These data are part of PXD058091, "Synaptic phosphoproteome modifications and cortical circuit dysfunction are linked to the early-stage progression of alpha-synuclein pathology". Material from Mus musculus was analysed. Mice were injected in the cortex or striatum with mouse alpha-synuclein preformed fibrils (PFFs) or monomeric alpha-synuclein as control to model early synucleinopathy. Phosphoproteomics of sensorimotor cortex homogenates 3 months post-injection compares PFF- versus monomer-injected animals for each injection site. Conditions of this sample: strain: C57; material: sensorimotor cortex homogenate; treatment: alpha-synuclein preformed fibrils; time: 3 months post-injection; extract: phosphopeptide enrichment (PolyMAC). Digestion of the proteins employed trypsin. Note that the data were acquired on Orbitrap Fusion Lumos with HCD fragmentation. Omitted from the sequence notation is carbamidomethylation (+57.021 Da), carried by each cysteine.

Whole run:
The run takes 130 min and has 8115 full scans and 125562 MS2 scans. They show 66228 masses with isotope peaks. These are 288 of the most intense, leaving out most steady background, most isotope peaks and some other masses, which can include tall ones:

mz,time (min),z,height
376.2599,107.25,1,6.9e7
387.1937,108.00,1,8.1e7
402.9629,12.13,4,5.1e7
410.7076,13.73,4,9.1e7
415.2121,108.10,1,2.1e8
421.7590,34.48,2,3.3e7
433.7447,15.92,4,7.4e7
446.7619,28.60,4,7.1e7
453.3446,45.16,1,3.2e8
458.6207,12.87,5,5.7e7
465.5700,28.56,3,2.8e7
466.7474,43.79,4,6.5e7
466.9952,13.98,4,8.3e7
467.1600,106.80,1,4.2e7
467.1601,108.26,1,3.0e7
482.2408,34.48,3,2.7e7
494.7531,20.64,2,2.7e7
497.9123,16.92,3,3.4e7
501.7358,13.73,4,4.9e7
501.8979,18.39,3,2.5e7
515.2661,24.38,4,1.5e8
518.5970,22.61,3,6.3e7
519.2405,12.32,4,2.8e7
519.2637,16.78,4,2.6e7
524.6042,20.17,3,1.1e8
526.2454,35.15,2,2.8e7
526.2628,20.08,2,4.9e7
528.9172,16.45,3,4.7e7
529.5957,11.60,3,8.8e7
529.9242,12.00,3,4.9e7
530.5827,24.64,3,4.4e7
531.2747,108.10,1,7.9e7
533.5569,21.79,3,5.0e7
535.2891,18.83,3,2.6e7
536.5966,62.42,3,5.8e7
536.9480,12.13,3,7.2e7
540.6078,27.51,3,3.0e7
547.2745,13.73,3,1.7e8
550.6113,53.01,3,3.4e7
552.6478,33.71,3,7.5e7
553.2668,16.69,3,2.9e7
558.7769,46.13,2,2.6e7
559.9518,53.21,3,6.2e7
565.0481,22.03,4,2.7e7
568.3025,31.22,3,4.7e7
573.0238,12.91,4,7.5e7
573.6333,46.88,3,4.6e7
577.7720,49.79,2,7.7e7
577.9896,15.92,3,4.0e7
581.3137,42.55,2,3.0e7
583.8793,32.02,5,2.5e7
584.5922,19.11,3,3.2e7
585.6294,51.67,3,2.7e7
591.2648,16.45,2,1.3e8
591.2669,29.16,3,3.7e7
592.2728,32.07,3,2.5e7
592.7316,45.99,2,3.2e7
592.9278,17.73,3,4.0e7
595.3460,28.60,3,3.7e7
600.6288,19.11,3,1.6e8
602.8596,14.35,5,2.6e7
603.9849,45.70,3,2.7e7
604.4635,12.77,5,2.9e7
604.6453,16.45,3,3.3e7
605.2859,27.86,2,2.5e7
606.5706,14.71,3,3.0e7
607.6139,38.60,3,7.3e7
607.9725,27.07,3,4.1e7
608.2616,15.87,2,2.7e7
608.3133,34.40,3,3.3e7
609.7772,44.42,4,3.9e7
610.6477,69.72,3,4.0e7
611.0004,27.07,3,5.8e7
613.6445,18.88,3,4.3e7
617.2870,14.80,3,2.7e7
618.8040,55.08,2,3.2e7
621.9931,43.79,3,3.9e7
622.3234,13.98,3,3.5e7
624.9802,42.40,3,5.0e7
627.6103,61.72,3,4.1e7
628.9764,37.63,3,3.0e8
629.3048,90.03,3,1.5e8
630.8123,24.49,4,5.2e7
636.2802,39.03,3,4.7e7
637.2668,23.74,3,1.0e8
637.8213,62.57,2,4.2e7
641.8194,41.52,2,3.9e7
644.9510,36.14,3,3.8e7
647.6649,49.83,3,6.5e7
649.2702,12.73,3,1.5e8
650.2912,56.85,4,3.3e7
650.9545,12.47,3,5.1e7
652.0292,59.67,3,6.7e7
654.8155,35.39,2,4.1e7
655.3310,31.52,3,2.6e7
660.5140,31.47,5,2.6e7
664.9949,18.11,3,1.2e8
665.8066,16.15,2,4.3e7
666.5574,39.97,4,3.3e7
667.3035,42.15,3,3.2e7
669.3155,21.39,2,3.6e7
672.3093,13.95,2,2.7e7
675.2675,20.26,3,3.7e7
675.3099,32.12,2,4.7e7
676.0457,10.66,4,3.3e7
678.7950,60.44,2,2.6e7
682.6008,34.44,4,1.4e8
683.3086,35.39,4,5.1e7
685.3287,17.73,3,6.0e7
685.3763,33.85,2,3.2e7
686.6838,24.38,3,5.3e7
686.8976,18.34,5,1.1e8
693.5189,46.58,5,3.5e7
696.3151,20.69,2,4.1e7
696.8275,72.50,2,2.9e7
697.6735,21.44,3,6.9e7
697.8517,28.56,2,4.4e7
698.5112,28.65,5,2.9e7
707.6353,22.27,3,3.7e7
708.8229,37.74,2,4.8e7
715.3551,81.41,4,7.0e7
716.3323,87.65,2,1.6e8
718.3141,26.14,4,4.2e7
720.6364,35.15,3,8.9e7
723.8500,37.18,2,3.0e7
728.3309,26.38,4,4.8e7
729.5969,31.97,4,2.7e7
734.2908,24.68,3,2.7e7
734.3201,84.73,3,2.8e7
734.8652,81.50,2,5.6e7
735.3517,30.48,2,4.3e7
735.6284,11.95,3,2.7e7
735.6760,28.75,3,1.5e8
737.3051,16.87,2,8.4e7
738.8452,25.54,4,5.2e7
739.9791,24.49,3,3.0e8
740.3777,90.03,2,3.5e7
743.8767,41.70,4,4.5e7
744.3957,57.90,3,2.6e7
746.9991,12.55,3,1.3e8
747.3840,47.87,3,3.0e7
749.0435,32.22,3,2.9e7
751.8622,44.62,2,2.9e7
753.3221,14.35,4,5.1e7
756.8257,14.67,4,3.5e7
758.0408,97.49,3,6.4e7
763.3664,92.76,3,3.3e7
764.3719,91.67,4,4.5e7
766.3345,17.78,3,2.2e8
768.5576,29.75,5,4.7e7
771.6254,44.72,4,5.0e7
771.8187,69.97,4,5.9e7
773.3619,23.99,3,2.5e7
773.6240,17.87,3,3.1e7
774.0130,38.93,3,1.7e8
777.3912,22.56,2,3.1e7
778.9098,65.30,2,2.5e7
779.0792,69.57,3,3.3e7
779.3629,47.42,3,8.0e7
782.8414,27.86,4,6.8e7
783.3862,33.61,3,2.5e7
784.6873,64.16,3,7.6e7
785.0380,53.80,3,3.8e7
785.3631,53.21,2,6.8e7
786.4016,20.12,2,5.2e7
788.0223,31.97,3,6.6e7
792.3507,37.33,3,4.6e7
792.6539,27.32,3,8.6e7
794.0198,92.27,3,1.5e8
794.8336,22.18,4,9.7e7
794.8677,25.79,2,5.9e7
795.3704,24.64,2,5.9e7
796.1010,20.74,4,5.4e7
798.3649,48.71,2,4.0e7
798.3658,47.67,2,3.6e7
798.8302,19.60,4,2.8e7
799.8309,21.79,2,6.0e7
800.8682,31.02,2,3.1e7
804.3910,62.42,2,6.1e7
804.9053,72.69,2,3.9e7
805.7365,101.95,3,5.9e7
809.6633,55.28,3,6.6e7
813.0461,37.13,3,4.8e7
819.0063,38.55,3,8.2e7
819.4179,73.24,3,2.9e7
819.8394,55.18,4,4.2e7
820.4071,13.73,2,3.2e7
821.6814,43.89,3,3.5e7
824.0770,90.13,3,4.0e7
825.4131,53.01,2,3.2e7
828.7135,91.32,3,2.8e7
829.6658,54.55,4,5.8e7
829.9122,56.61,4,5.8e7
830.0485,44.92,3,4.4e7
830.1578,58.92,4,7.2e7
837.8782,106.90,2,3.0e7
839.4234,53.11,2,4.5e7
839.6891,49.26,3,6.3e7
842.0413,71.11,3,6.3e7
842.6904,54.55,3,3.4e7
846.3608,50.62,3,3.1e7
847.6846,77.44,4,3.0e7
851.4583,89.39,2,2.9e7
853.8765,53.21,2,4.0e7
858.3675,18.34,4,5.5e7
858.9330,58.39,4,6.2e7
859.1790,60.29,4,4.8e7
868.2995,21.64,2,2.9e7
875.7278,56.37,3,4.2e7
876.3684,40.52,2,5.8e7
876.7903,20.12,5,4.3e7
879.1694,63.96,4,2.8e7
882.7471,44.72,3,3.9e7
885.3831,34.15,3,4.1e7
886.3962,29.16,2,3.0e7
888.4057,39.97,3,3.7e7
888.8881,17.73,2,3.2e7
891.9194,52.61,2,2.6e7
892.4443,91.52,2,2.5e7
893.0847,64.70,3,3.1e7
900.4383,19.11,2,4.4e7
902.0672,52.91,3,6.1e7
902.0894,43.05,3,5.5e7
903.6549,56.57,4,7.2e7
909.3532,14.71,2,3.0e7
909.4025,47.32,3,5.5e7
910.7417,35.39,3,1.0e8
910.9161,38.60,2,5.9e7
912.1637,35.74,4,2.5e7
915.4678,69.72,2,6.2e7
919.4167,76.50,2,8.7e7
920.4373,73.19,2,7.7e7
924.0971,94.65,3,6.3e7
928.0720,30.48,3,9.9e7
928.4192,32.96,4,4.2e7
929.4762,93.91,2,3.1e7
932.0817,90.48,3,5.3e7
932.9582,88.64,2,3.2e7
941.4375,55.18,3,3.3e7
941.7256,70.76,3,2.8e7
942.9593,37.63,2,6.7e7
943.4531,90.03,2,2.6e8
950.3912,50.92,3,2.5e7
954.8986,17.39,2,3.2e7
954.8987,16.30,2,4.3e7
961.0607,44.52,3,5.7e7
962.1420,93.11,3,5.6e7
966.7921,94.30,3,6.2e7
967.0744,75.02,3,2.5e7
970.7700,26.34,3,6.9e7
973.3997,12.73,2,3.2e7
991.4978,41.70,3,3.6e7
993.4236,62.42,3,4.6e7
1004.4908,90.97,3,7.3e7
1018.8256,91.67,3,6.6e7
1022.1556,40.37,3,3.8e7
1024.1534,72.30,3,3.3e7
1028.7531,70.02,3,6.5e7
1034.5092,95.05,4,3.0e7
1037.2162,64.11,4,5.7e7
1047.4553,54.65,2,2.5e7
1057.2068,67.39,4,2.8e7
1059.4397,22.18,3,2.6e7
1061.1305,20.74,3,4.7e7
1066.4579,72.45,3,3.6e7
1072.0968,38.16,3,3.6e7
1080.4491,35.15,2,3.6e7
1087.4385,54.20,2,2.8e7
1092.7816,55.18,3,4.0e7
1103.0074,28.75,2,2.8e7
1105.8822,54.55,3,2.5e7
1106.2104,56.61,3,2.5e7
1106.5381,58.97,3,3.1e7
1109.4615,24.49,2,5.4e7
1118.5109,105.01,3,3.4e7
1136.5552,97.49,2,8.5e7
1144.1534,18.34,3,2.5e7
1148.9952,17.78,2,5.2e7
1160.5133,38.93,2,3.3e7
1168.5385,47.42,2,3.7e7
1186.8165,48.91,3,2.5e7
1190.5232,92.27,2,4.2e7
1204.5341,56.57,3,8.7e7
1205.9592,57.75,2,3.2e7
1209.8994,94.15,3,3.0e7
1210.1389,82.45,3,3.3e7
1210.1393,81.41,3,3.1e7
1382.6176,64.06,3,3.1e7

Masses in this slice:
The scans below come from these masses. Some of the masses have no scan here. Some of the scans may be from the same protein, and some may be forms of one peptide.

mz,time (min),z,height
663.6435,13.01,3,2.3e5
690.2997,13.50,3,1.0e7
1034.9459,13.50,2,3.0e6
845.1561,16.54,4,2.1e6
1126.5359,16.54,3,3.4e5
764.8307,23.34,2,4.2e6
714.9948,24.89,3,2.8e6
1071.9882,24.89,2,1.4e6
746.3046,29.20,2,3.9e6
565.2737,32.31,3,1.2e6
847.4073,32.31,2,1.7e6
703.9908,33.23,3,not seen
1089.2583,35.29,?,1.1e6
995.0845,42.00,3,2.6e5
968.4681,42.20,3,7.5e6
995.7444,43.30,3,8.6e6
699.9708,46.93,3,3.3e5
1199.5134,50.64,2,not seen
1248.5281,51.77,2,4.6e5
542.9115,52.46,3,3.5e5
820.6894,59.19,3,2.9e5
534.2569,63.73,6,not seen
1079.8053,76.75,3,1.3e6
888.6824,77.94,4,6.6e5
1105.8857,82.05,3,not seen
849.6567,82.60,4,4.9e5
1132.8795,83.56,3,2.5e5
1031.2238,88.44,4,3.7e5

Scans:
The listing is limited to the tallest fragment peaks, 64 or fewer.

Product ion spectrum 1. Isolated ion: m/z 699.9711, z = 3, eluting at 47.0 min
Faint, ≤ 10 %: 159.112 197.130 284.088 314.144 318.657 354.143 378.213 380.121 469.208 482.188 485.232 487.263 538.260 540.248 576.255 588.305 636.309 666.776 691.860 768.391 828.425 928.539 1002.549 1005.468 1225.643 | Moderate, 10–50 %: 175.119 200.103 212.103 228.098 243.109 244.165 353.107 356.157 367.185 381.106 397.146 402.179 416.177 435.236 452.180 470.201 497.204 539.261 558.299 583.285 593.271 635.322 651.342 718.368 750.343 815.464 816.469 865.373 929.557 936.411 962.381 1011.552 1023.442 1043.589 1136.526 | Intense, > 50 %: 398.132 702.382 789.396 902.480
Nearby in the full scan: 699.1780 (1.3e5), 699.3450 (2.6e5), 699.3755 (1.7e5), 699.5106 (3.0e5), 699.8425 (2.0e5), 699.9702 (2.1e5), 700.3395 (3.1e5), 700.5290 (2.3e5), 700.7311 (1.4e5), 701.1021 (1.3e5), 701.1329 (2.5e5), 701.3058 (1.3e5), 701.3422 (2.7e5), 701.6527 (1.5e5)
Peak identities:
- y1, 175.12
- y3, 435.24
- y5, 635.32
- y6, 750.34
- y7, 865.37
- y8, 936.41
- y9, 1023.44
- y10, 1136.53
- b7²⁺, 416.18
- b8, 962.38
- b5-H3PO4, 539.26
- b6-H3PO4, 636.31
- b6-H3PO4²⁺, 318.66
- b7-H3PO4²⁺, 367.19
Candidates:
  PERSS(+79.97)PPMLSADDAEYPR (confidence 0.80)
  PERS(+79.97)SPPMLSADDAEYPR (confidence 0.20)
These differ only in where the modification sits.
From: SRC kinase signaling inhibitor 1 (Srcin1, Q9QWI6)

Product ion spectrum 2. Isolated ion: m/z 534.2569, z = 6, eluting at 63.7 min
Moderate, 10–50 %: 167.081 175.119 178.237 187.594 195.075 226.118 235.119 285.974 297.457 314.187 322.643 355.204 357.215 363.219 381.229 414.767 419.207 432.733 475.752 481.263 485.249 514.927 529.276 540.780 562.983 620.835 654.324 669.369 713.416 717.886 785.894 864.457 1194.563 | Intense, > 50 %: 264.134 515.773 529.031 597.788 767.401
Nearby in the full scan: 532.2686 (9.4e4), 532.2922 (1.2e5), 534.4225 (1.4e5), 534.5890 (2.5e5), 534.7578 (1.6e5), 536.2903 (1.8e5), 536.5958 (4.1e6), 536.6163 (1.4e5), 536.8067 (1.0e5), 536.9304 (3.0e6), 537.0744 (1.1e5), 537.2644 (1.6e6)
Peak identities:
- y3, 381.23
- y7, 767.40
- y8, 864.46
- y8²⁺, 432.73
- y9²⁺, 481.26
- b3, 357.22
- b7²⁺, 419.21
- b8²⁺, 475.75
- b10, 1194.56
- b10²⁺, 597.79
- b11²⁺, 654.32
- y4-NH3²⁺, 226.12
- y10-H3PO4²⁺, 515.77
- y12-H3PO4²⁺, 620.84
- y13-H3PO4²⁺, 669.37
- y14-H3PO4²⁺, 717.89
- b14-H3PO4²⁺, 785.89
- int PH, 235.12
Candidates:
  VKEVHDELEDLPS(+79.97)PPPPLS(+79.97)PPPTTSPHK (confidence 0.90)
From: Gephyrin (Gphn, Q8BUV3)

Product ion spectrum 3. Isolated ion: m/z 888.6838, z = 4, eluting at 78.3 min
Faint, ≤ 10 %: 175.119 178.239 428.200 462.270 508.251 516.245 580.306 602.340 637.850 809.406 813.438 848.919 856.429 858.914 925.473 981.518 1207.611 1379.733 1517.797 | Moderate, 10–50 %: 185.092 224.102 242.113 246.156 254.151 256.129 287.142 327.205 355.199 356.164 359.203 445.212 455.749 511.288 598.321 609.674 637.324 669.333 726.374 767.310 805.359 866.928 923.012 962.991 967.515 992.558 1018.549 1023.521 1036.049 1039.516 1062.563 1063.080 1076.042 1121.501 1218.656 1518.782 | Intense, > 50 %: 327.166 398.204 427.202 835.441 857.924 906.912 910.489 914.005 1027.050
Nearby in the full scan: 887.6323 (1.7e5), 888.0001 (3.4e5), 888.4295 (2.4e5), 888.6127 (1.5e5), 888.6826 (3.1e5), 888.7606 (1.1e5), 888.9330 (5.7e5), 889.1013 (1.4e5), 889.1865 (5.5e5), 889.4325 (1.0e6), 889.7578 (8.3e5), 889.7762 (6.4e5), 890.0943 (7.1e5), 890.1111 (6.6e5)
Peak identities:
- y1, 175.12
- y3, 359.20
- y7, 767.31
- y11, 1121.50
- b11²⁺, 602.34
- b12²⁺, 637.85
- y7-H3PO4, 669.33
- y11-H3PO4, 1023.52
- b15-H3PO4, 1517.80
- b24-NH3²⁺, 1207.61
Candidates:
  RLNNLSPASHLASSS(+79.97)PPPGLPSGLPSGLPSGS(+79.97)PSR (confidence 0.15)
  RLNNLS(+79.97)PASHLASSSPPPGLPSGLPSGLPSGS(+79.97)PSR (confidence 0.15)
  RLNNLSPASHLASSS(+79.97)PPPGLPSGLPSGLPS(+79.97)GSPSR (confidence 0.05)
These differ only in where the modification sits.
From: SRC kinase signaling inhibitor 1 (Srcin1, Q9QWI6), if the peptide is right

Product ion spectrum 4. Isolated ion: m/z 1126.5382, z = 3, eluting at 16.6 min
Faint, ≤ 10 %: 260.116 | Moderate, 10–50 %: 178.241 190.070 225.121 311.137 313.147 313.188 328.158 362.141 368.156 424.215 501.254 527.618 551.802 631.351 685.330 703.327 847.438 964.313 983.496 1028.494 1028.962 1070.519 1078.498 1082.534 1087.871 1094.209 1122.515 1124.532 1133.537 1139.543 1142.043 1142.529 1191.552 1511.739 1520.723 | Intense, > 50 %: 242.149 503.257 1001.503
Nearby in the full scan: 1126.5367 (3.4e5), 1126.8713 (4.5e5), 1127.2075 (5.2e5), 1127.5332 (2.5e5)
Peak identities:
- y5, 503.26
- y6, 631.35
- y8²⁺, 424.22
- y10, 1001.50
- y10²⁺, 501.25
- b2, 242.15
- b3, 313.19
- y10-H2O, 983.50
- y11-H3PO4, 1070.52
- y23-H3PO4²⁺, 1142.04
- b2-NH3, 225.12
Candidates:
  IQAQQQATKPSKEVSGPNETSS(+79.97)PGSEKPSGSR (confidence 0.85)
From: SRC kinase signaling inhibitor 1 (Srcin1, Q9QWI6)

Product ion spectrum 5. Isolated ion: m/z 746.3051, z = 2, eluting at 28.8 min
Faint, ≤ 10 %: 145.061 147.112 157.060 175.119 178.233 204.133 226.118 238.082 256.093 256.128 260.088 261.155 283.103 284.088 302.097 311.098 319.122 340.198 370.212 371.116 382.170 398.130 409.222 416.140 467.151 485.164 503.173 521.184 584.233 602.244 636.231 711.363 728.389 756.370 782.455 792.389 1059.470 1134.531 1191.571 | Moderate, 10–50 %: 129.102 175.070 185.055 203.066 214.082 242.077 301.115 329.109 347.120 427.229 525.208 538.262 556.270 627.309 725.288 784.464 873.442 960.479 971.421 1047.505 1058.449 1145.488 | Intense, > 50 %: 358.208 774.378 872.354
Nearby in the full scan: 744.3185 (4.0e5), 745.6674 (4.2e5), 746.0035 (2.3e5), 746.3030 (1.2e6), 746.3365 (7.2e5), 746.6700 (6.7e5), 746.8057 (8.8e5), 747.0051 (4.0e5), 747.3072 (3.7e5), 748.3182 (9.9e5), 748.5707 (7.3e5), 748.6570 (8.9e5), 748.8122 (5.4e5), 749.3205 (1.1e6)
Peak identities:
- y1, 147.11
- y2, 204.13
- y3, 261.16
- y4, 358.21
- y5, 525.21
- y7, 725.29
- y8, 872.35
- y9, 971.42
- y10, 1058.45
- y11, 1145.49
- b2, 203.07
- b3, 260.09
- b4, 347.12
- b6, 521.18
- y1-H2O, 129.10
- y4-H2O, 340.20
- y5-H3PO4, 427.23
- y6-H3PO4, 556.27
- y7-H3PO4, 627.31
- y8-H3PO4, 774.38
- y9-H3PO4, 873.44
- y10-H3PO4, 960.48
- y11-H3PO4, 1047.51
- y12-H3PO4, 1134.53
- y13-H3PO4, 1191.57
- b2-H2O, 185.06
- b3-H2O, 242.08
- b4-H2O, 329.11
- b5-H2O, 416.14
- b6-H2O, 503.17
- b7-H2O, 602.24
- a2, 175.07
- a4, 319.12
- int SG, 145.06
Candidates:
  DSGSSSVFAES(+79.97)PGGK (confidence 0.99)
From: SRC kinase signaling inhibitor 1 (Srcin1, Q9QWI6)

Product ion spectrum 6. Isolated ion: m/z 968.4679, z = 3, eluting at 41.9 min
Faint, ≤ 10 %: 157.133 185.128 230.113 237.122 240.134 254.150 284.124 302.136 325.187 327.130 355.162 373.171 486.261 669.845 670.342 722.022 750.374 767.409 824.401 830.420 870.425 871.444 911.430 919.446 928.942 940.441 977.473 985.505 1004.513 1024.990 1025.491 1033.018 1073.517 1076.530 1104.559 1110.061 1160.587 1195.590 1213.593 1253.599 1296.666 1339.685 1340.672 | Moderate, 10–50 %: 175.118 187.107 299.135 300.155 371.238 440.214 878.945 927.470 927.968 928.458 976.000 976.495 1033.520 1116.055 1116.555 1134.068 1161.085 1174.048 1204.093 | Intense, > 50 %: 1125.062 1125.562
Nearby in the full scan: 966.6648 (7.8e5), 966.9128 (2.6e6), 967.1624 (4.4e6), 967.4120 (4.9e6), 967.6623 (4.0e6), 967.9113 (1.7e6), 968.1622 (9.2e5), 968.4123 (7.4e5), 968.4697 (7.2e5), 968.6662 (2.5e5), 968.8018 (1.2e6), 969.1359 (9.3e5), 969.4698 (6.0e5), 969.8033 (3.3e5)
Peak identities:
- y1, 175.12
- y3, 371.24
- y19²⁺, 1024.99
- y23²⁺, 1174.05
- b2, 185.13
- b3, 300.16
- b5, 486.26
- y13-H3PO4²⁺, 669.85
- y16-H3PO4²⁺, 830.42
- y17-H3PO4²⁺, 878.95
- y18-H3PO4²⁺, 927.47
- y19-H3PO4²⁺, 976.00
- y20-H3PO4²⁺, 1004.51
- y21-H3PO4²⁺, 1033.02
- y22-H3PO4²⁺, 1076.53
- y23-H3PO4²⁺, 1125.06
- y24-H3PO4²⁺, 1160.59
- y25-H3PO4²⁺, 1204.09
- a2, 157.13
- int VS, 187.11
- int DVS-H2O, 284.12
- int PSGG, 299.14
- int DVS, 302.14
- int ADVS, 373.17
- y13-H3PO4²⁺ 13C, 670.34
- y18-H3PO4²⁺ 13C, 927.97
- y19-H3PO4²⁺ 13C, 976.50
- y19²⁺ 13C, 1025.49
- y21-H3PO4²⁺ 13C, 1033.52
- y23-H3PO4²⁺ 13C, 1125.56
- y24-H3PO4²⁺ 13C, 1161.09
Candidates:
  LADVSAPSGGPPPPHSPYSGPPSRGS(+79.97)PVR (confidence 0.60)
  LADVSAPSGGPPPPHS(+79.97)PYSGPPSRGSPVR (confidence 0.20)
  LADVSAPSGGPPPPHSPYSGPPS(+79.97)RGSPVR (confidence 0.10)
  LADVSAPSGGPPPPHSPYS(+79.97)GPPSRGSPVR (confidence 0.10)
These differ only in where the modification sits.
From: SRC kinase signaling inhibitor 1 (Srcin1, Q9QWI6)

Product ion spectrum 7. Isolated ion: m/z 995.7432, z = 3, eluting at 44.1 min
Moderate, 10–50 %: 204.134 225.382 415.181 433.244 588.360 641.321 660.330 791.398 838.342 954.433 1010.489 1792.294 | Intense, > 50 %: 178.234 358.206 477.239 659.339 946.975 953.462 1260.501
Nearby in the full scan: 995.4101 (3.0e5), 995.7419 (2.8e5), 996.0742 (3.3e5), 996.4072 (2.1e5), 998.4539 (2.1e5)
Peak identities:
- y2, 204.13
- y4, 433.24
- y6, 659.34
- b4, 415.18
- y6-H2O, 641.32
- y10-H3PO4, 953.46
- y10-H3PO4²⁺, 477.24
- y11-H3PO4, 1010.49
Candidates:
  LGEDPYYTENGGGQGYSSGPGAS(+79.97)PETQGK as its M+2 isotope (confidence 0.60)
From: Hematopoietic progenitor cell antigen CD34 (Cd34, Q64314), if the peptide is right

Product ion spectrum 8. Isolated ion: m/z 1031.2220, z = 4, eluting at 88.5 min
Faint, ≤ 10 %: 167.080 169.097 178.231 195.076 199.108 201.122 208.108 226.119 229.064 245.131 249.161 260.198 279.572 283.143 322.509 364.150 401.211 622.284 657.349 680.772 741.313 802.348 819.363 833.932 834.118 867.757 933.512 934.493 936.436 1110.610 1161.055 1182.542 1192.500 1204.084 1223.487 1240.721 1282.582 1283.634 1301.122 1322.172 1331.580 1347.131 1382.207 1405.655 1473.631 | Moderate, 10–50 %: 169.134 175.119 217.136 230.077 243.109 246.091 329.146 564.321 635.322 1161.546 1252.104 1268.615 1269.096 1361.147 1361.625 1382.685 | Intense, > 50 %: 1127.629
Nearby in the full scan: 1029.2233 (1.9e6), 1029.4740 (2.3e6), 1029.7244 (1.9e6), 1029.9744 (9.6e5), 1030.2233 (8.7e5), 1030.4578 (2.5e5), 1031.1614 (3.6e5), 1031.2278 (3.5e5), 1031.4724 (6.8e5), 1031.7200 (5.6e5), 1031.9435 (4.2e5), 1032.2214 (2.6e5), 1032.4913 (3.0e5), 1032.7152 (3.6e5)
Peak identities:
- y1, 175.12
- y3, 401.21
- y5, 635.32
- y8, 933.51
- y10, 1127.63
- y10²⁺, 564.32
- y11, 1240.72
- y15²⁺, 833.93
- y23²⁺, 1252.10
- b2, 245.13
- b11, 1268.62
- y10-NH3, 1110.61
- a2, 217.14
- int PSGS, 329.15
- int SEF, 364.15
Candidates:
  IMNQASEFYLASS(+79.97)PPSGSFMDDSAMHIPPGLKPHPER (confidence 0.45)
  IMNQASEFYLAS(+79.97)SPPSGSFMDDSAMHIPPGLKPHPER (confidence 0.15)
  IMNQAS(+79.97)EFYLASSPPSGSFMDDSAMHIPPGLKPHPER (confidence 0.15)
  IMNQASEFY(+79.97)LASSPPSGSFMDDSAMHIPPGLKPHPER (confidence 0.10)
These differ only in where the modification sits.
From: 5'-AMP-activated protein kinase catalytic subunit alpha-2 (Prkaa2, Q8BRK8)

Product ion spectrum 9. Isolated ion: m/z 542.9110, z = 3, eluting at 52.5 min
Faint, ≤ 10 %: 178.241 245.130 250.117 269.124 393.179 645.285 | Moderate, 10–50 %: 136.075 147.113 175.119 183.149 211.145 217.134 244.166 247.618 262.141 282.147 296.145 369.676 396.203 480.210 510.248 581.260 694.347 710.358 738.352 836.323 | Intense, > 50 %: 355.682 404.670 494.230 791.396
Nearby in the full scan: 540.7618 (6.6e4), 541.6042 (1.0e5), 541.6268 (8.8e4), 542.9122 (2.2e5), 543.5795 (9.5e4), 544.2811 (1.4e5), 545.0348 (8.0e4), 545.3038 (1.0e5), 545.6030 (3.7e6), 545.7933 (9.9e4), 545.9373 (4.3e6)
Peak identities:
- y1, 147.11
- y2, 262.14
- y3, 393.18
- y4, 480.21
- y5, 581.26
- y6, 694.35
- y7, 791.40
- y7²⁺, 396.20
- b6, 836.32
- b4-H3PO4, 494.23
- b4-H3PO4²⁺, 247.62
- b5-H3PO4²⁺, 296.15
- b6-H3PO4, 738.35
- b6-H3PO4²⁺, 369.68
- p-H3PO4³⁺, 510.25
- int PL-CO, 183.15
- int PL, 211.15
- int PF-CO, 217.13
- int PF, 245.13
Candidates:
  HRMS(+79.97)PFPLTSMDK (confidence 0.99)
From: Gephyrin (Gphn, Q8BUV3)

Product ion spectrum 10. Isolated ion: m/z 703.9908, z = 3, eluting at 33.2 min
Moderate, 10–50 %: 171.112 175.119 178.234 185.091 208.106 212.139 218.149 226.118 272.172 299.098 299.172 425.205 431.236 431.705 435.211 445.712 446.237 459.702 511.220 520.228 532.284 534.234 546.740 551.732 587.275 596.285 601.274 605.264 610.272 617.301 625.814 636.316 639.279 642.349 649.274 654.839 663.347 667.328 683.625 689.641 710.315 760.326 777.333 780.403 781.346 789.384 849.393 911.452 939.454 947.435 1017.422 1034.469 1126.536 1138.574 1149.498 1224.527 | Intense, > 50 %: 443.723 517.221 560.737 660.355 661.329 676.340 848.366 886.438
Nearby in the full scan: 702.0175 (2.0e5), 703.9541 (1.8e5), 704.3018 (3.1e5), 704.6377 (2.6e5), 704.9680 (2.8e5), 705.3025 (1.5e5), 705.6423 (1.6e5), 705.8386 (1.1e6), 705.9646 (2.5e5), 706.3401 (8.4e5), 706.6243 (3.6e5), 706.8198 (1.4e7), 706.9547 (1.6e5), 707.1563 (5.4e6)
Peak identities:
- y1, 175.12
- y4, 431.24
- y5, 532.28
- y6, 661.33
- y7, 789.38
- y8, 886.44
- y8²⁺, 443.72
- b10, 1224.53
- y8-NH3²⁺, 435.21
- b9-H2O²⁺, 546.74
- b10-H3PO4, 1126.54
- int RS(+79.97)PV, 520.23
Candidates:
  CPLRS(+79.97)PVYGNPQETAQGR (confidence 0.70)
  CPLRSPVY(+79.97)GNPQETAQGR (confidence 0.15)
These differ only in where the modification sits.
From: Sorting nexin 25 (Snx25, E9Q1K0)

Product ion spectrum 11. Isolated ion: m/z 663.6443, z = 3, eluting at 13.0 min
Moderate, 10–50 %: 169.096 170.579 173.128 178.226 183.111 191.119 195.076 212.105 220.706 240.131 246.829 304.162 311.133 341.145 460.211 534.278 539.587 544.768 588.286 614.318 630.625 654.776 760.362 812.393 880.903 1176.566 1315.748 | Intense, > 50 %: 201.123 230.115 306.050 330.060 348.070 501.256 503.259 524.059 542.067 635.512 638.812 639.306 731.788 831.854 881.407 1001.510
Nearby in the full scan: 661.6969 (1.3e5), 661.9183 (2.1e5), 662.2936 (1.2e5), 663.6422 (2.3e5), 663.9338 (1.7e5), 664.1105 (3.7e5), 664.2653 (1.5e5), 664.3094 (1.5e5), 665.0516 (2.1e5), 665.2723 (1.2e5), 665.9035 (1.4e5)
Against scan 4, the neutral mass is about 1388.68 Da lighter. The peaks in common include scan 4's y5, y10 and y10²⁺.
Peak identities:
- y5, 503.26
- y10, 1001.51
- y10²⁺, 501.26
- y11²⁺, 544.77
- y12²⁺, 588.29
- y13²⁺, 638.81
- y15²⁺, 760.36
- y18²⁺, 880.90
- y6-NH3, 614.32
- a2, 201.12
- int PNE, 341.15
- y18²⁺ 13C, 881.41
Candidates:
  EVSGPNETSSPGSEKPSGSR (confidence 0.90)
From: SRC kinase signaling inhibitor 1 (Srcin1, Q9QWI6)

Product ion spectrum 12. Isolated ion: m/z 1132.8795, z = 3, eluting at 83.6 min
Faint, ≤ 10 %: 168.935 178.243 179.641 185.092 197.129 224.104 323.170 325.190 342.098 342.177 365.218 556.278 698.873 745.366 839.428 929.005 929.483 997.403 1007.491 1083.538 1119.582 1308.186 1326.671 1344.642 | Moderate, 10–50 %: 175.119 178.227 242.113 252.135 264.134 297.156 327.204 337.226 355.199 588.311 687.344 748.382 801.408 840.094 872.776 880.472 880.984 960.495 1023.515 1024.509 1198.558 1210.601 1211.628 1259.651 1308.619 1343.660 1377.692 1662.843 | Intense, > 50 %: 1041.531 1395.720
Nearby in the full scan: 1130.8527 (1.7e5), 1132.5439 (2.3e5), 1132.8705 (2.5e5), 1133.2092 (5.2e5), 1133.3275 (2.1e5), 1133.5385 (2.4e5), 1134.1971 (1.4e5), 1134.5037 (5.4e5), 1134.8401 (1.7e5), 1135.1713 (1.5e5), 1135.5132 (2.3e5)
Peak identities:
- y1, 175.12
- y5²⁺, 252.14
- y7, 687.34
- y11, 1041.53
- y13, 1211.63
- y15, 1395.72
- y19²⁺, 880.47
- y20²⁺, 929.01
- b3, 342.18
- b11, 1198.56
- y9-H2O, 839.43
- y11-H2O, 1023.52
- y11-NH3, 1024.51
- b9-NH3, 997.40
- int PS, 185.09
- int PSG-H2O, 224.10
- int PSG, 242.11
- int GLPS, 355.20
- int PPGL, 365.22
Candidates:
  LNNLS(+79.97)PASHLASSS(+79.97)PPPGLPSGLPSGLPSGSPSR as its M+1 isotope (confidence 0.55)
  LNNLS(+79.97)PASHLASS(+79.97)SPPPGLPSGLPSGLPSGSPSR as its M+1 isotope (confidence 0.15)
  LNNLS(+79.97)PASHLAS(+79.97)SSPPPGLPSGLPSGLPSGSPSR as its M+1 isotope (confidence 0.10)
  LNNLSPAS(+79.97)HLASSS(+79.97)PPPGLPSGLPSGLPSGSPSR as its M+1 isotope (confidence 0.05)
These differ only in where the modification sits.
From: SRC kinase signaling inhibitor 1 (Srcin1, Q9QWI6)

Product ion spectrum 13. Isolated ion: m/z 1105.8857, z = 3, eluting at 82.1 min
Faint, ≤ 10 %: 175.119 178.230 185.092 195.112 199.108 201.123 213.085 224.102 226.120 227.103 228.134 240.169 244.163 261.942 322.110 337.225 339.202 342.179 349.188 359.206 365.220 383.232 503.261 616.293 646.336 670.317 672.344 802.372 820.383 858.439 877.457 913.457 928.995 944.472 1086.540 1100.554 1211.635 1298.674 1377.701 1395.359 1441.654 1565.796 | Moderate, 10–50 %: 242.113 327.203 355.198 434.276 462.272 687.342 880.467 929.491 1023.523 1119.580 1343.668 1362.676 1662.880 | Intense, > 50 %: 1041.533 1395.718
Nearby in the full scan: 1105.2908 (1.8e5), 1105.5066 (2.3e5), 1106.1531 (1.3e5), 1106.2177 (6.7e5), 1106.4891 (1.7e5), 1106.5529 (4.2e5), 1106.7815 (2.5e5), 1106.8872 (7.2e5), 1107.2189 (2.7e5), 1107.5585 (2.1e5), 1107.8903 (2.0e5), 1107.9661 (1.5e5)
Peak identities:
- y1, 175.12
- y3, 359.21
- y5, 503.26
- y7, 687.34
- y10, 944.47
- y11, 1041.53
- y13, 1211.64
- y14, 1298.67
- y15, 1395.72
- y18, 1662.88
- y19²⁺, 880.47
- y20²⁺, 929.00
- b2, 228.13
- b3, 342.18
- y7-NH3, 670.32
- y11-H2O, 1023.52
- y15-H2O, 1377.70
- y24-NH3²⁺, 1086.54
- b14-H2O, 1441.65
- int SP, 185.09
- int PP, 195.11
- int PSG-H2O, 224.10
- int PSG, 242.11
- int PPPG, 349.19
- int GLPS, 355.20
- int PPGL, 365.22
- int PPPGL, 462.27
Candidates:
  LNNLS(+79.97)PASHLASSSPPPGLPSGLPSGLPSGSPSR (confidence 0.65)
  LNNLSPAS(+79.97)HLASSSPPPGLPSGLPSGLPSGSPSR (confidence 0.10)
  LNNLSPASHLASSS(+79.97)PPPGLPSGLPSGLPSGSPSR (confidence 0.05)
  LNNLSPASHLAS(+79.97)SSPPPGLPSGLPSGLPSGSPSR (confidence 0.05)
These differ only in where the modification sits.
From: SRC kinase signaling inhibitor 1 (Srcin1, Q9QWI6)

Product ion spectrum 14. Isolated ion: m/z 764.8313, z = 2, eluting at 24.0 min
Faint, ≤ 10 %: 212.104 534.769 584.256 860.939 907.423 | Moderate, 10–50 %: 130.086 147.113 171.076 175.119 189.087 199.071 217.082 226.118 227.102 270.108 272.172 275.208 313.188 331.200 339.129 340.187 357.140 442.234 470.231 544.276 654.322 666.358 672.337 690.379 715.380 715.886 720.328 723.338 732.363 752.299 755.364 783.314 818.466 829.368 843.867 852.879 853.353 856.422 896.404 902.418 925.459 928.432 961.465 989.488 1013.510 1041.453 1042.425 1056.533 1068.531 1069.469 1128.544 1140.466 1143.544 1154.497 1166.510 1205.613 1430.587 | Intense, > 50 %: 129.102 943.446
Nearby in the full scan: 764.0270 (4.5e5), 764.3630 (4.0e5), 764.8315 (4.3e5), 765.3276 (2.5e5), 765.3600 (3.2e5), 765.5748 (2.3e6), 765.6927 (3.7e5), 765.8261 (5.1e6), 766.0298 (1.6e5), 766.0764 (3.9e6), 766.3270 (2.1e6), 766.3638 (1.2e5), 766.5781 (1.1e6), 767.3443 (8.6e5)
Peak identities:
- y1, 175.12
- y2, 272.17
- y6, 752.30
- y7, 853.35
- y10, 1154.50
- b2, 217.08
- y6-H3PO4, 654.32
- y7-H3PO4, 755.36
- y10-H3PO4, 1056.53
- b2-H2O, 199.07
- b3-H2O, 270.11
- b4-H2O, 357.14
- b5-H2O, 470.23
- b10-H2O, 943.45
- a2, 189.09
Candidates:
  DTASLSTTPSES(+79.97)PR (confidence 0.95)
From: Gephyrin (Gphn, Q8BUV3)

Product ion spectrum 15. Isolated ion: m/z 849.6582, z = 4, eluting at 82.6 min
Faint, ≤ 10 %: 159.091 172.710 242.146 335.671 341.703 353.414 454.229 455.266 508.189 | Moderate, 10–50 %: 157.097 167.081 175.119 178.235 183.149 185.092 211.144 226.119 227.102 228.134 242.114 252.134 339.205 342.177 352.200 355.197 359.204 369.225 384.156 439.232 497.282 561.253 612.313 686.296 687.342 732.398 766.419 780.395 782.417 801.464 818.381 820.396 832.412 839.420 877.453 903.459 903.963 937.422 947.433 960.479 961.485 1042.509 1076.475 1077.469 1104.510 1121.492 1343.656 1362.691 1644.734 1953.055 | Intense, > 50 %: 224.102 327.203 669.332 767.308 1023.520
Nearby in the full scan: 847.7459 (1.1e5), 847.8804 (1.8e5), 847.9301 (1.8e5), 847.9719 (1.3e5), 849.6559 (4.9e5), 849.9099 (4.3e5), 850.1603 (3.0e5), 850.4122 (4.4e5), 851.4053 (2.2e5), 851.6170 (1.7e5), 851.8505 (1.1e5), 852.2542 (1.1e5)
Peak identities:
- y1, 175.12
- y3, 359.20
- y7, 767.31
- y7²⁺, 384.16
- y9, 937.42
- y11, 1121.49
- y11²⁺, 561.25
- b2, 228.13
- b3, 342.18
- b4, 455.27
- y4-H2O, 508.19
- y7-H3PO4, 669.33
- y8-H3PO4, 782.42
- y11-H3PO4, 1023.52
- b16-H2O²⁺, 818.38
- int PSG-H2O, 224.10
- int PSG, 242.11
- int PPG, 252.13
- int GLPS, 355.20
Candidates:
  LNNLS(+79.97)PASHLASSSPPPGLPSGLPSGLPSGS(+79.97)PSR (confidence 0.30)
  LNNLSPASHLASSS(+79.97)PPPGLPSGLPSGLPSGS(+79.97)PSR (confidence 0.20)
  LNNLSPASHLAS(+79.97)SSPPPGLPSGLPSGLPSGS(+79.97)PSR (confidence 0.10)
  LNNLSPASHLASS(+79.97)SPPPGLPSGLPSGLPSGS(+79.97)PSR (confidence 0.05)
These differ only in where the modification sits.
From: SRC kinase signaling inhibitor 1 (Srcin1, Q9QWI6), if the peptide is right

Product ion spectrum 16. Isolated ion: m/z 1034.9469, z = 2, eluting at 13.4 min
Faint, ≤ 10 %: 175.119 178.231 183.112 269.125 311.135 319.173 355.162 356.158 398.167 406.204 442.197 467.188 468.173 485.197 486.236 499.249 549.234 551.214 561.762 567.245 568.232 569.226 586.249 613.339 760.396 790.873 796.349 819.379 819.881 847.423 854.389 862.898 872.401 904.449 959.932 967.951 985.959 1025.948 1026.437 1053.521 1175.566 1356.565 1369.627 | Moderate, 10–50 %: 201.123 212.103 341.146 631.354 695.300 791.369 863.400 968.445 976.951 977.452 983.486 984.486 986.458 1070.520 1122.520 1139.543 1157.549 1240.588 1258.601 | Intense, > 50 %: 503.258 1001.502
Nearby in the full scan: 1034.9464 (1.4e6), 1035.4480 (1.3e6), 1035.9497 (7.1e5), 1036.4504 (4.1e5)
Relative to scan 4, this peptide measures about 1308.71 Da lighter. Recurring here: scan 4's y5, y6 and y10.
Peak identities:
- y1, 175.12
- y3, 319.17
- y4, 406.20
- y5, 503.26
- y6, 631.35
- y7, 760.40
- y8, 847.42
- y9, 904.45
- y10, 1001.50
- y5-NH3, 486.24
- y6-H2O, 613.34
- y10-H2O, 983.49
- y11-H3PO4, 1070.52
- y12-H3PO4, 1157.55
- y13-H3PO4, 1258.60
- b4-H2O, 355.16
- b6-NH3, 567.25
- b7-H2O, 695.30
- b8-H2O, 796.35
- a2, 201.12
- p-H3PO4²⁺, 985.96
- p-H2O²⁺, 1025.95
- p-NH3²⁺, 1026.44
- int PN, 212.10
- int GPN, 269.13
- int PNE, 341.15
- int SGPN, 356.16
- int GPNE, 398.17
- int PNET, 442.20
- int PGSEK, 499.25
- y10-H2O 13C, 984.49
- p-H3PO4²⁺ 13C, 986.46
Candidates:
  EVSGPNETSS(+79.97)PGSEKPSGSR (confidence 0.95)
From: SRC kinase signaling inhibitor 1 (Srcin1, Q9QWI6)

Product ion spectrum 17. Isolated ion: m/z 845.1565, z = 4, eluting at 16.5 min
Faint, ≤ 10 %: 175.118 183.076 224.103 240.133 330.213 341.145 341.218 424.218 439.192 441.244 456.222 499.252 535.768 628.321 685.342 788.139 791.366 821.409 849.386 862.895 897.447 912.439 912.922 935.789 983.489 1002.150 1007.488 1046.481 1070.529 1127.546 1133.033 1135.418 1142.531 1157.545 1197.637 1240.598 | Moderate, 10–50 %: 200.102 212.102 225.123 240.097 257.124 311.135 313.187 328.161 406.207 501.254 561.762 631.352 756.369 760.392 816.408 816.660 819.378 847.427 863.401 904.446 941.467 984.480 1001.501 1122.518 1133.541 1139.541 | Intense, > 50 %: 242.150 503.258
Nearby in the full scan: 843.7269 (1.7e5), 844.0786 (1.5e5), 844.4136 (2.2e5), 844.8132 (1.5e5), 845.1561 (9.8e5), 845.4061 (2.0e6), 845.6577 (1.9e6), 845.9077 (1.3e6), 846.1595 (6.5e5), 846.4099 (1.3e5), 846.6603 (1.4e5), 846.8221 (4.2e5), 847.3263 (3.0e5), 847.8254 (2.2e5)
Same neutral mass as scan 4, at another charge and at about the same time. Shared peaks include that scan's b2, b3, y5, y6, y8²⁺, y10 and y10²⁺.
Peak identities:
- y1, 175.12
- y4, 406.21
- y5, 503.26
- y6, 631.35
- y7, 760.39
- y8, 847.43
- y8²⁺, 424.22
- y9, 904.45
- y10, 1001.50
- y10²⁺, 501.25
- b2, 242.15
- b3, 313.19
- b4, 441.24
- y10-H2O, 983.49
- y10-NH3, 984.48
- y11-H3PO4, 1070.53
- y11-H3PO4²⁺, 535.77
- y12-H3PO4, 1157.55
- b2-NH3, 225.12
- int QA, 200.10
- int PN, 212.10
- int QQ, 257.12
- int QAQ, 328.16
- int PNE, 341.15
- int QAQQ, 456.22
- int PGSEK, 499.25
Candidates:
  IQAQQQATKPSKEVSGPNETSS(+79.97)PGSEKPSGSR (confidence 0.85)
From: SRC kinase signaling inhibitor 1 (Srcin1, Q9QWI6)

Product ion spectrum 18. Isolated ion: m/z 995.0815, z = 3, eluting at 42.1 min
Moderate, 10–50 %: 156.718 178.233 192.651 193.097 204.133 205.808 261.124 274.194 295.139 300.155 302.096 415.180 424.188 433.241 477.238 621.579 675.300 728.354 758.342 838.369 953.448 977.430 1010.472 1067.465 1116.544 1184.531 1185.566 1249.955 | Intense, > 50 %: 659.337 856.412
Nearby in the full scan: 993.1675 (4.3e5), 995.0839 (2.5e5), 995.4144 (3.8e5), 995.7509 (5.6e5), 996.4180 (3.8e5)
Peak identities:
- y2, 204.13
- y4, 433.24
- y6, 659.34
- b3, 300.16
- b4, 415.18
- b6, 675.30
- b7, 838.37
- y7-H3PO4, 728.35
- y9-H3PO4, 856.41
- y10-H3PO4²⁺, 477.24
- int PY, 261.12
- int GED, 302.10
- int PYY, 424.19
Candidates:
  LGEDPYYTENGGGQGYSSGPGAS(+79.97)PETQGK (confidence 0.90)
From: Hematopoietic progenitor cell antigen CD34 (Cd34, Q64314)

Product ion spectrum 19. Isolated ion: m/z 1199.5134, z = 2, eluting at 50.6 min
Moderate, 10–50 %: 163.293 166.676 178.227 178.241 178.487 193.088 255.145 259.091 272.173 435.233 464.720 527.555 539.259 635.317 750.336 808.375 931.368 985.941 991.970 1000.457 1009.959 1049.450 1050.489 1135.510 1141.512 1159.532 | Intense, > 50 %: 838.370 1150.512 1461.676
Peak identities:
- y2, 272.17
- y3, 435.23
- y5, 635.32
- y6, 750.34
- y13, 1461.68
- y18²⁺, 1049.45
- y2-NH3, 255.15
- y18-H3PO4²⁺, 1000.46
- b8-H3PO4, 838.37
Candidates:
  SPDPERSS(+79.97)PPMLSADDAEYPR as its M+1 isotope (confidence 0.85)
From: a variant or close relative of SRC kinase signaling inhibitor 1 (Srcin1, Q9QWI6)

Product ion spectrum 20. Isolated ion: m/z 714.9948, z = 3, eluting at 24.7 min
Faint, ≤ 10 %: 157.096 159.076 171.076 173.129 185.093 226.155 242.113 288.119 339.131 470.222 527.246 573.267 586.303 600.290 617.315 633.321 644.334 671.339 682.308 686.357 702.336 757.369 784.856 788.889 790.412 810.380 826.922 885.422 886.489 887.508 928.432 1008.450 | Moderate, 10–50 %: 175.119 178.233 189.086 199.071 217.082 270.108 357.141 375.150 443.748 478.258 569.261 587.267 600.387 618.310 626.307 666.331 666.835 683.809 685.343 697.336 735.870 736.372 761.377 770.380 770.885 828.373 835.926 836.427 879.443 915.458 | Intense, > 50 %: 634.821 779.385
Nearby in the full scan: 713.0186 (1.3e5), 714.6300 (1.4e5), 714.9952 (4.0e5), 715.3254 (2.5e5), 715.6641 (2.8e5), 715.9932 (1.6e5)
Relative to scan 14, the neutral mass is about 614.31 Da heavier. Shared peaks include scan 14's b2 and y1. Shifted by that mass: that scan's y2 to 886.49 (y8 here).
Peak identities:
- y1, 175.12
- y8, 886.49
- y8²⁺, 443.75
- y9²⁺, 527.25
- y12²⁺, 683.81
- y14²⁺, 784.86
- y15²⁺, 828.37
- y17²⁺, 928.43
- b2, 217.08
- b3, 288.12
- b4, 375.15
- y9-H3PO4²⁺, 478.26
- y12-H3PO4²⁺, 634.82
- y13-H3PO4²⁺, 685.34
- y14-H3PO4²⁺, 735.87
- y15-H3PO4²⁺, 779.39
- y16-H3PO4²⁺, 835.93
- y17-H3PO4²⁺, 879.44
- b2-H2O, 199.07
- b3-H2O, 270.11
- b4-H2O, 357.14
- b5-H2O, 470.22
- a2, 189.09
- int PS-CO, 157.10
- int AS, 159.08
- int PS, 185.09
- y14-H3PO4²⁺ 13C, 736.37
- y16-H3PO4²⁺ 13C, 836.43
Candidates:
  DTASLSTTPSES(+79.97)PRAQATSR (confidence 0.98)
From: Gephyrin (Gphn, Q8BUV3)

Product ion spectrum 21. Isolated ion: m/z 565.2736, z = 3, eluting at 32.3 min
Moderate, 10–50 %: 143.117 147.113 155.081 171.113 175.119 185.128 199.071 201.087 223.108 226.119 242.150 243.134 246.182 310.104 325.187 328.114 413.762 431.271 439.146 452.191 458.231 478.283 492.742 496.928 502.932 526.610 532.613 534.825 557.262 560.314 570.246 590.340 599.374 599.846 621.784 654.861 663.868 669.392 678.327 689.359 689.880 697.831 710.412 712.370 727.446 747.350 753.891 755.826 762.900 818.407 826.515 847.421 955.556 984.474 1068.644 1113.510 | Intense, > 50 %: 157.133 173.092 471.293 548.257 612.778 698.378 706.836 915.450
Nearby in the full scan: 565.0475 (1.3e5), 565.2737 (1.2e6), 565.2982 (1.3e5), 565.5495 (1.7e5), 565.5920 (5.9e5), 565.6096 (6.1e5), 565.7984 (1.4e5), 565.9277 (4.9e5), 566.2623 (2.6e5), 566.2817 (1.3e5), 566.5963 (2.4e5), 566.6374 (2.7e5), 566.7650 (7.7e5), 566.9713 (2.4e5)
Peak identities:
- y1, 147.11
- y2, 246.18
- y4, 471.29
- y6, 727.45
- y7, 826.52
- y7²⁺, 413.76
- y8, 955.56
- y8²⁺, 478.28
- y9, 1068.64
- y9²⁺, 534.83
- y11²⁺, 663.87
- b2, 201.09
- y6-NH3, 710.41
- y10-H2O²⁺, 590.34
- y11-H2O²⁺, 654.86
- y12-H3PO4²⁺, 698.38
- y13-H3PO4²⁺, 762.90
- a2, 173.09
- p-H3PO4³⁺, 532.61
- int PQV, 325.19
Candidates:
  AES(+79.97)EELEVQKPQVK (confidence 0.99)
From: SRC kinase signaling inhibitor 1 (Srcin1, Q9QWI6)

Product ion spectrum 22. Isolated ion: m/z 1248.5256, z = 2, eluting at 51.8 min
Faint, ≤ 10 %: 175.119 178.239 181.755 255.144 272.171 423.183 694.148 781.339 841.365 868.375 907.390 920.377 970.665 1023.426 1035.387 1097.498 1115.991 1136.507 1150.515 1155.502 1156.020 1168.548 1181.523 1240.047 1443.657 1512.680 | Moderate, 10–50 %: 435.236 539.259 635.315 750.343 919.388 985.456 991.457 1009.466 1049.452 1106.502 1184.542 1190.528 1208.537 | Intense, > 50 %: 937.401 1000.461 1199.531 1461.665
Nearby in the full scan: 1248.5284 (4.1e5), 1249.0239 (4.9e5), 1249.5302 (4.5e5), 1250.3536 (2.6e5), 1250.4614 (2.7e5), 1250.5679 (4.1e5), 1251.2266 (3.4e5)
Peak identities:
- y1, 175.12
- y2, 272.17
- y3, 435.24
- y5, 635.32
- y6, 750.34
- y9, 1023.43
- y10, 1136.51
- y13, 1461.67
- y18²⁺, 1049.45
- y20²⁺, 1155.50
- b7, 781.34
- b8, 868.38
- b9, 1035.39
- y2-NH3, 255.14
- y8-NH3, 919.39
- y13-H2O, 1443.66
- y18-H3PO4²⁺, 1000.46
- y20-H3PO4²⁺, 1106.50
- b9-H3PO4, 937.40
- p-H3PO4²⁺, 1199.53
Candidates:
  GEPDPERSS(+79.97)PPMLSADDAEYPR (confidence 0.98)
From: SRC kinase signaling inhibitor 1 (Srcin1, Q9QWI6)

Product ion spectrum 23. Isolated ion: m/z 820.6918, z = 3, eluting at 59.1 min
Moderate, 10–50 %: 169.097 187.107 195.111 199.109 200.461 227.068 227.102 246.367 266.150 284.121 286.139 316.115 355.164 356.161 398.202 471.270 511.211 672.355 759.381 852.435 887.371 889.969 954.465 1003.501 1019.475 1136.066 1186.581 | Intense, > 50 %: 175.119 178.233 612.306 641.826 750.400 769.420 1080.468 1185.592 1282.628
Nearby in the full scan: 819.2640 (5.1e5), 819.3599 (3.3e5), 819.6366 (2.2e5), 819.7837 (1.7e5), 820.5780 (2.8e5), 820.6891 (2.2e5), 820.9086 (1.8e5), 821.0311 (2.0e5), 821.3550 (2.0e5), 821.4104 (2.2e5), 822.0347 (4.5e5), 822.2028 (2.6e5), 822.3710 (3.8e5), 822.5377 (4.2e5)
Peak identities:
- y1, 175.12
- y6, 612.31
- y7, 759.38
- y11, 1185.59
- y12²⁺, 641.83
- int APP, 266.15
Candidates:
  ARSTGS(+79.97)AS(+79.97)TAGAPPSELFPGPGER (confidence 0.10)
  ARS(+79.97)TGS(+79.97)ASTAGAPPSELFPGPGER (confidence 0.10)
  ARS(+79.97)TGSAS(+79.97)TAGAPPSELFPGPGER (confidence 0.10)
  ARSTGS(+79.97)AST(+79.97)AGAPPSELFPGPGER (confidence 0.05)
These differ only in where the modification sits.
From: SRC kinase signaling inhibitor 1 (Srcin1, Q9QWI6), if the peptide is right

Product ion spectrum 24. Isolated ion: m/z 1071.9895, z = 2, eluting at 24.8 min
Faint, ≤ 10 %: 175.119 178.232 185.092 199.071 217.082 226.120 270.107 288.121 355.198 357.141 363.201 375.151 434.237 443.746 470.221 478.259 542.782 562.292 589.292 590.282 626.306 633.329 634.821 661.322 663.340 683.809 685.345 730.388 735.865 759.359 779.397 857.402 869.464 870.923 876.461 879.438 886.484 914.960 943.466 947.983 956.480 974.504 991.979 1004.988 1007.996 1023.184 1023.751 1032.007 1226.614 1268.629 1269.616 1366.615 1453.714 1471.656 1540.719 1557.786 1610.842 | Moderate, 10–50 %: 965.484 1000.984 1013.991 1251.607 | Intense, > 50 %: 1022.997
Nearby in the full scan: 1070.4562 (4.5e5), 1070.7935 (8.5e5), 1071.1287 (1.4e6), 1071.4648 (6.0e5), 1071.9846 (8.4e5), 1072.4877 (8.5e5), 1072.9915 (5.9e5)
The same neutral mass as scan 20, at another charge and at about the same time. The peaks in common include scan 20's b2, b3, b4, y1, y8 and y12²⁺.
Peak identities:
- y1, 175.12
- y3, 363.20
- y4, 434.24
- y5, 562.29
- y6, 633.33
- y8, 886.48
- y12, 1366.62
- y12²⁺, 683.81
- b2, 217.08
- b3, 288.12
- b4, 375.15
- y8-NH3, 869.46
- y10-H3PO4²⁺, 542.78
- y12-H3PO4, 1268.63
- y12-H3PO4²⁺, 634.82
- y13-H3PO4²⁺, 685.35
- y14-H3PO4²⁺, 735.87
- y17-H3PO4²⁺, 879.44
- y18-H3PO4²⁺, 914.96
- y19-H3PO4²⁺, 965.48
- b2-H2O, 199.07
- b3-H2O, 270.11
- b4-H2O, 357.14
- b5-H2O, 470.22
- b8-H2O, 759.36
- p-H3PO4²⁺, 1023.00
- int PS, 185.09
Candidates:
  DTASLSTTPSES(+79.97)PRAQATSR (confidence 0.90)
  DTASLSTTPS(+79.97)ESPRAQATSR (confidence 0.05)
These differ only in where the modification sits.
From: Gephyrin (Gphn, Q8BUV3)

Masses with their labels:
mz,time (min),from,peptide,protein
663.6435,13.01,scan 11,EVSGPNETSSPGSEKPSGSR,Srcin1
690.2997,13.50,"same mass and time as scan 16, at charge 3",EVSGPNETSS(+79.97)PGSEKPSGSR,Srcin1
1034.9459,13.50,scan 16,EVSGPNETSS(+79.97)PGSEKPSGSR,Srcin1
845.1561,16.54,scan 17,IQAQQQATKPSKEVSGPNETSS(+79.97)PGSEKPSGSR,Srcin1
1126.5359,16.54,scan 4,IQAQQQATKPSKEVSGPNETSS(+79.97)PGSEKPSGSR,Srcin1
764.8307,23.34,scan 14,DTASLSTTPSES(+79.97)PR,Gphn
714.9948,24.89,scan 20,DTASLSTTPSES(+79.97)PRAQATSR,Gphn
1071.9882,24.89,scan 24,DTASLSTTPSES(+79.97)PRAQATSR (site uncertain),Gphn
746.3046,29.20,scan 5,DSGSSSVFAES(+79.97)PGGK,Srcin1
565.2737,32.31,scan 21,AES(+79.97)EELEVQKPQVK,Srcin1
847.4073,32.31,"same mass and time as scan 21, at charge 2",AES(+79.97)EELEVQKPQVK,Srcin1
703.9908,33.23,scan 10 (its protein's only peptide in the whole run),CPLRS(+79.97)PVYGNPQETAQGR (site uncertain),Snx25 (rests on one peptide)
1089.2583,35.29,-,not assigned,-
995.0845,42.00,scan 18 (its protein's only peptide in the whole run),LGEDPYYTENGGGQGYSSGPGAS(+79.97)PETQGK,Cd34 (rests on one peptide)
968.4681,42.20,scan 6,LADVSAPSGGPPPPHSPYSGPPSRGS(+79.97)PVR (site uncertain),Srcin1
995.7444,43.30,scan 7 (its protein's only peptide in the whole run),LGEDPYYTENGGGQGYSSGPGAS(+79.97)PETQGK as its M+2 isotope (uncertain),"Cd34, if the peptide is right (rests on one peptide)"
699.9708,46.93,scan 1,PERSS(+79.97)PPMLSADDAEYPR (site uncertain),Srcin1
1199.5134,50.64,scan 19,SPDPERSS(+79.97)PPMLSADDAEYPR as its M+1 isotope,a variant or close relative of Srcin1
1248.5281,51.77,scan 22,GEPDPERSS(+79.97)PPMLSADDAEYPR,Srcin1
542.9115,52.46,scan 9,HRMS(+79.97)PFPLTSMDK,Gphn
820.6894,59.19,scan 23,ARSTGS(+79.97)AS(+79.97)TAGAPPSELFPGPGER (only a guess),"Srcin1, if the peptide is right"
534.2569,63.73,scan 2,VKEVHDELEDLPS(+79.97)PPPPLS(+79.97)PPPTTSPHK,Gphn
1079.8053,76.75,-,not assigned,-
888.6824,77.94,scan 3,RLNNLSPASHLASSS(+79.97)PPPGLPSGLPSGLPSGS(+79.97)PSR (only a guess),"Srcin1, if the peptide is right"
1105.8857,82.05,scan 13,LNNLS(+79.97)PASHLASSSPPPGLPSGLPSGLPSGSPSR (site uncertain),Srcin1
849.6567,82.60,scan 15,LNNLS(+79.97)PASHLASSSPPPGLPSGLPSGLPSGS(+79.97)PSR (only a guess),"Srcin1, if the peptide is right"
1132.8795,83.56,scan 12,LNNLS(+79.97)PASHLASSS(+79.97)PPPGLPSGLPSGLPSGSPSR as its M+1 isotope (site uncertain),Srcin1
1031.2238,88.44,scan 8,IMNQASEFYLASS(+79.97)PPSGSFMDDSAMHIPPGLKPHPER (site uncertain),Prkaa2

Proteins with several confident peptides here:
- Scans 1, 4, 5, 6, 11, 12, 13, 16, 17, 19, 21 and 22: 9 peptides of SRC kinase signaling inhibitor 1 (Srcin1, Q9QWI6) or of its close relatives. Scans 3, 15 and 23 may belong here too.
- Scans 2, 9, 14, 20 and 24: 4 peptides of Gephyrin (Gphn, Q8BUV3). These scans cover residues 176-203, 259-278 and 349-361 of its 769 residues.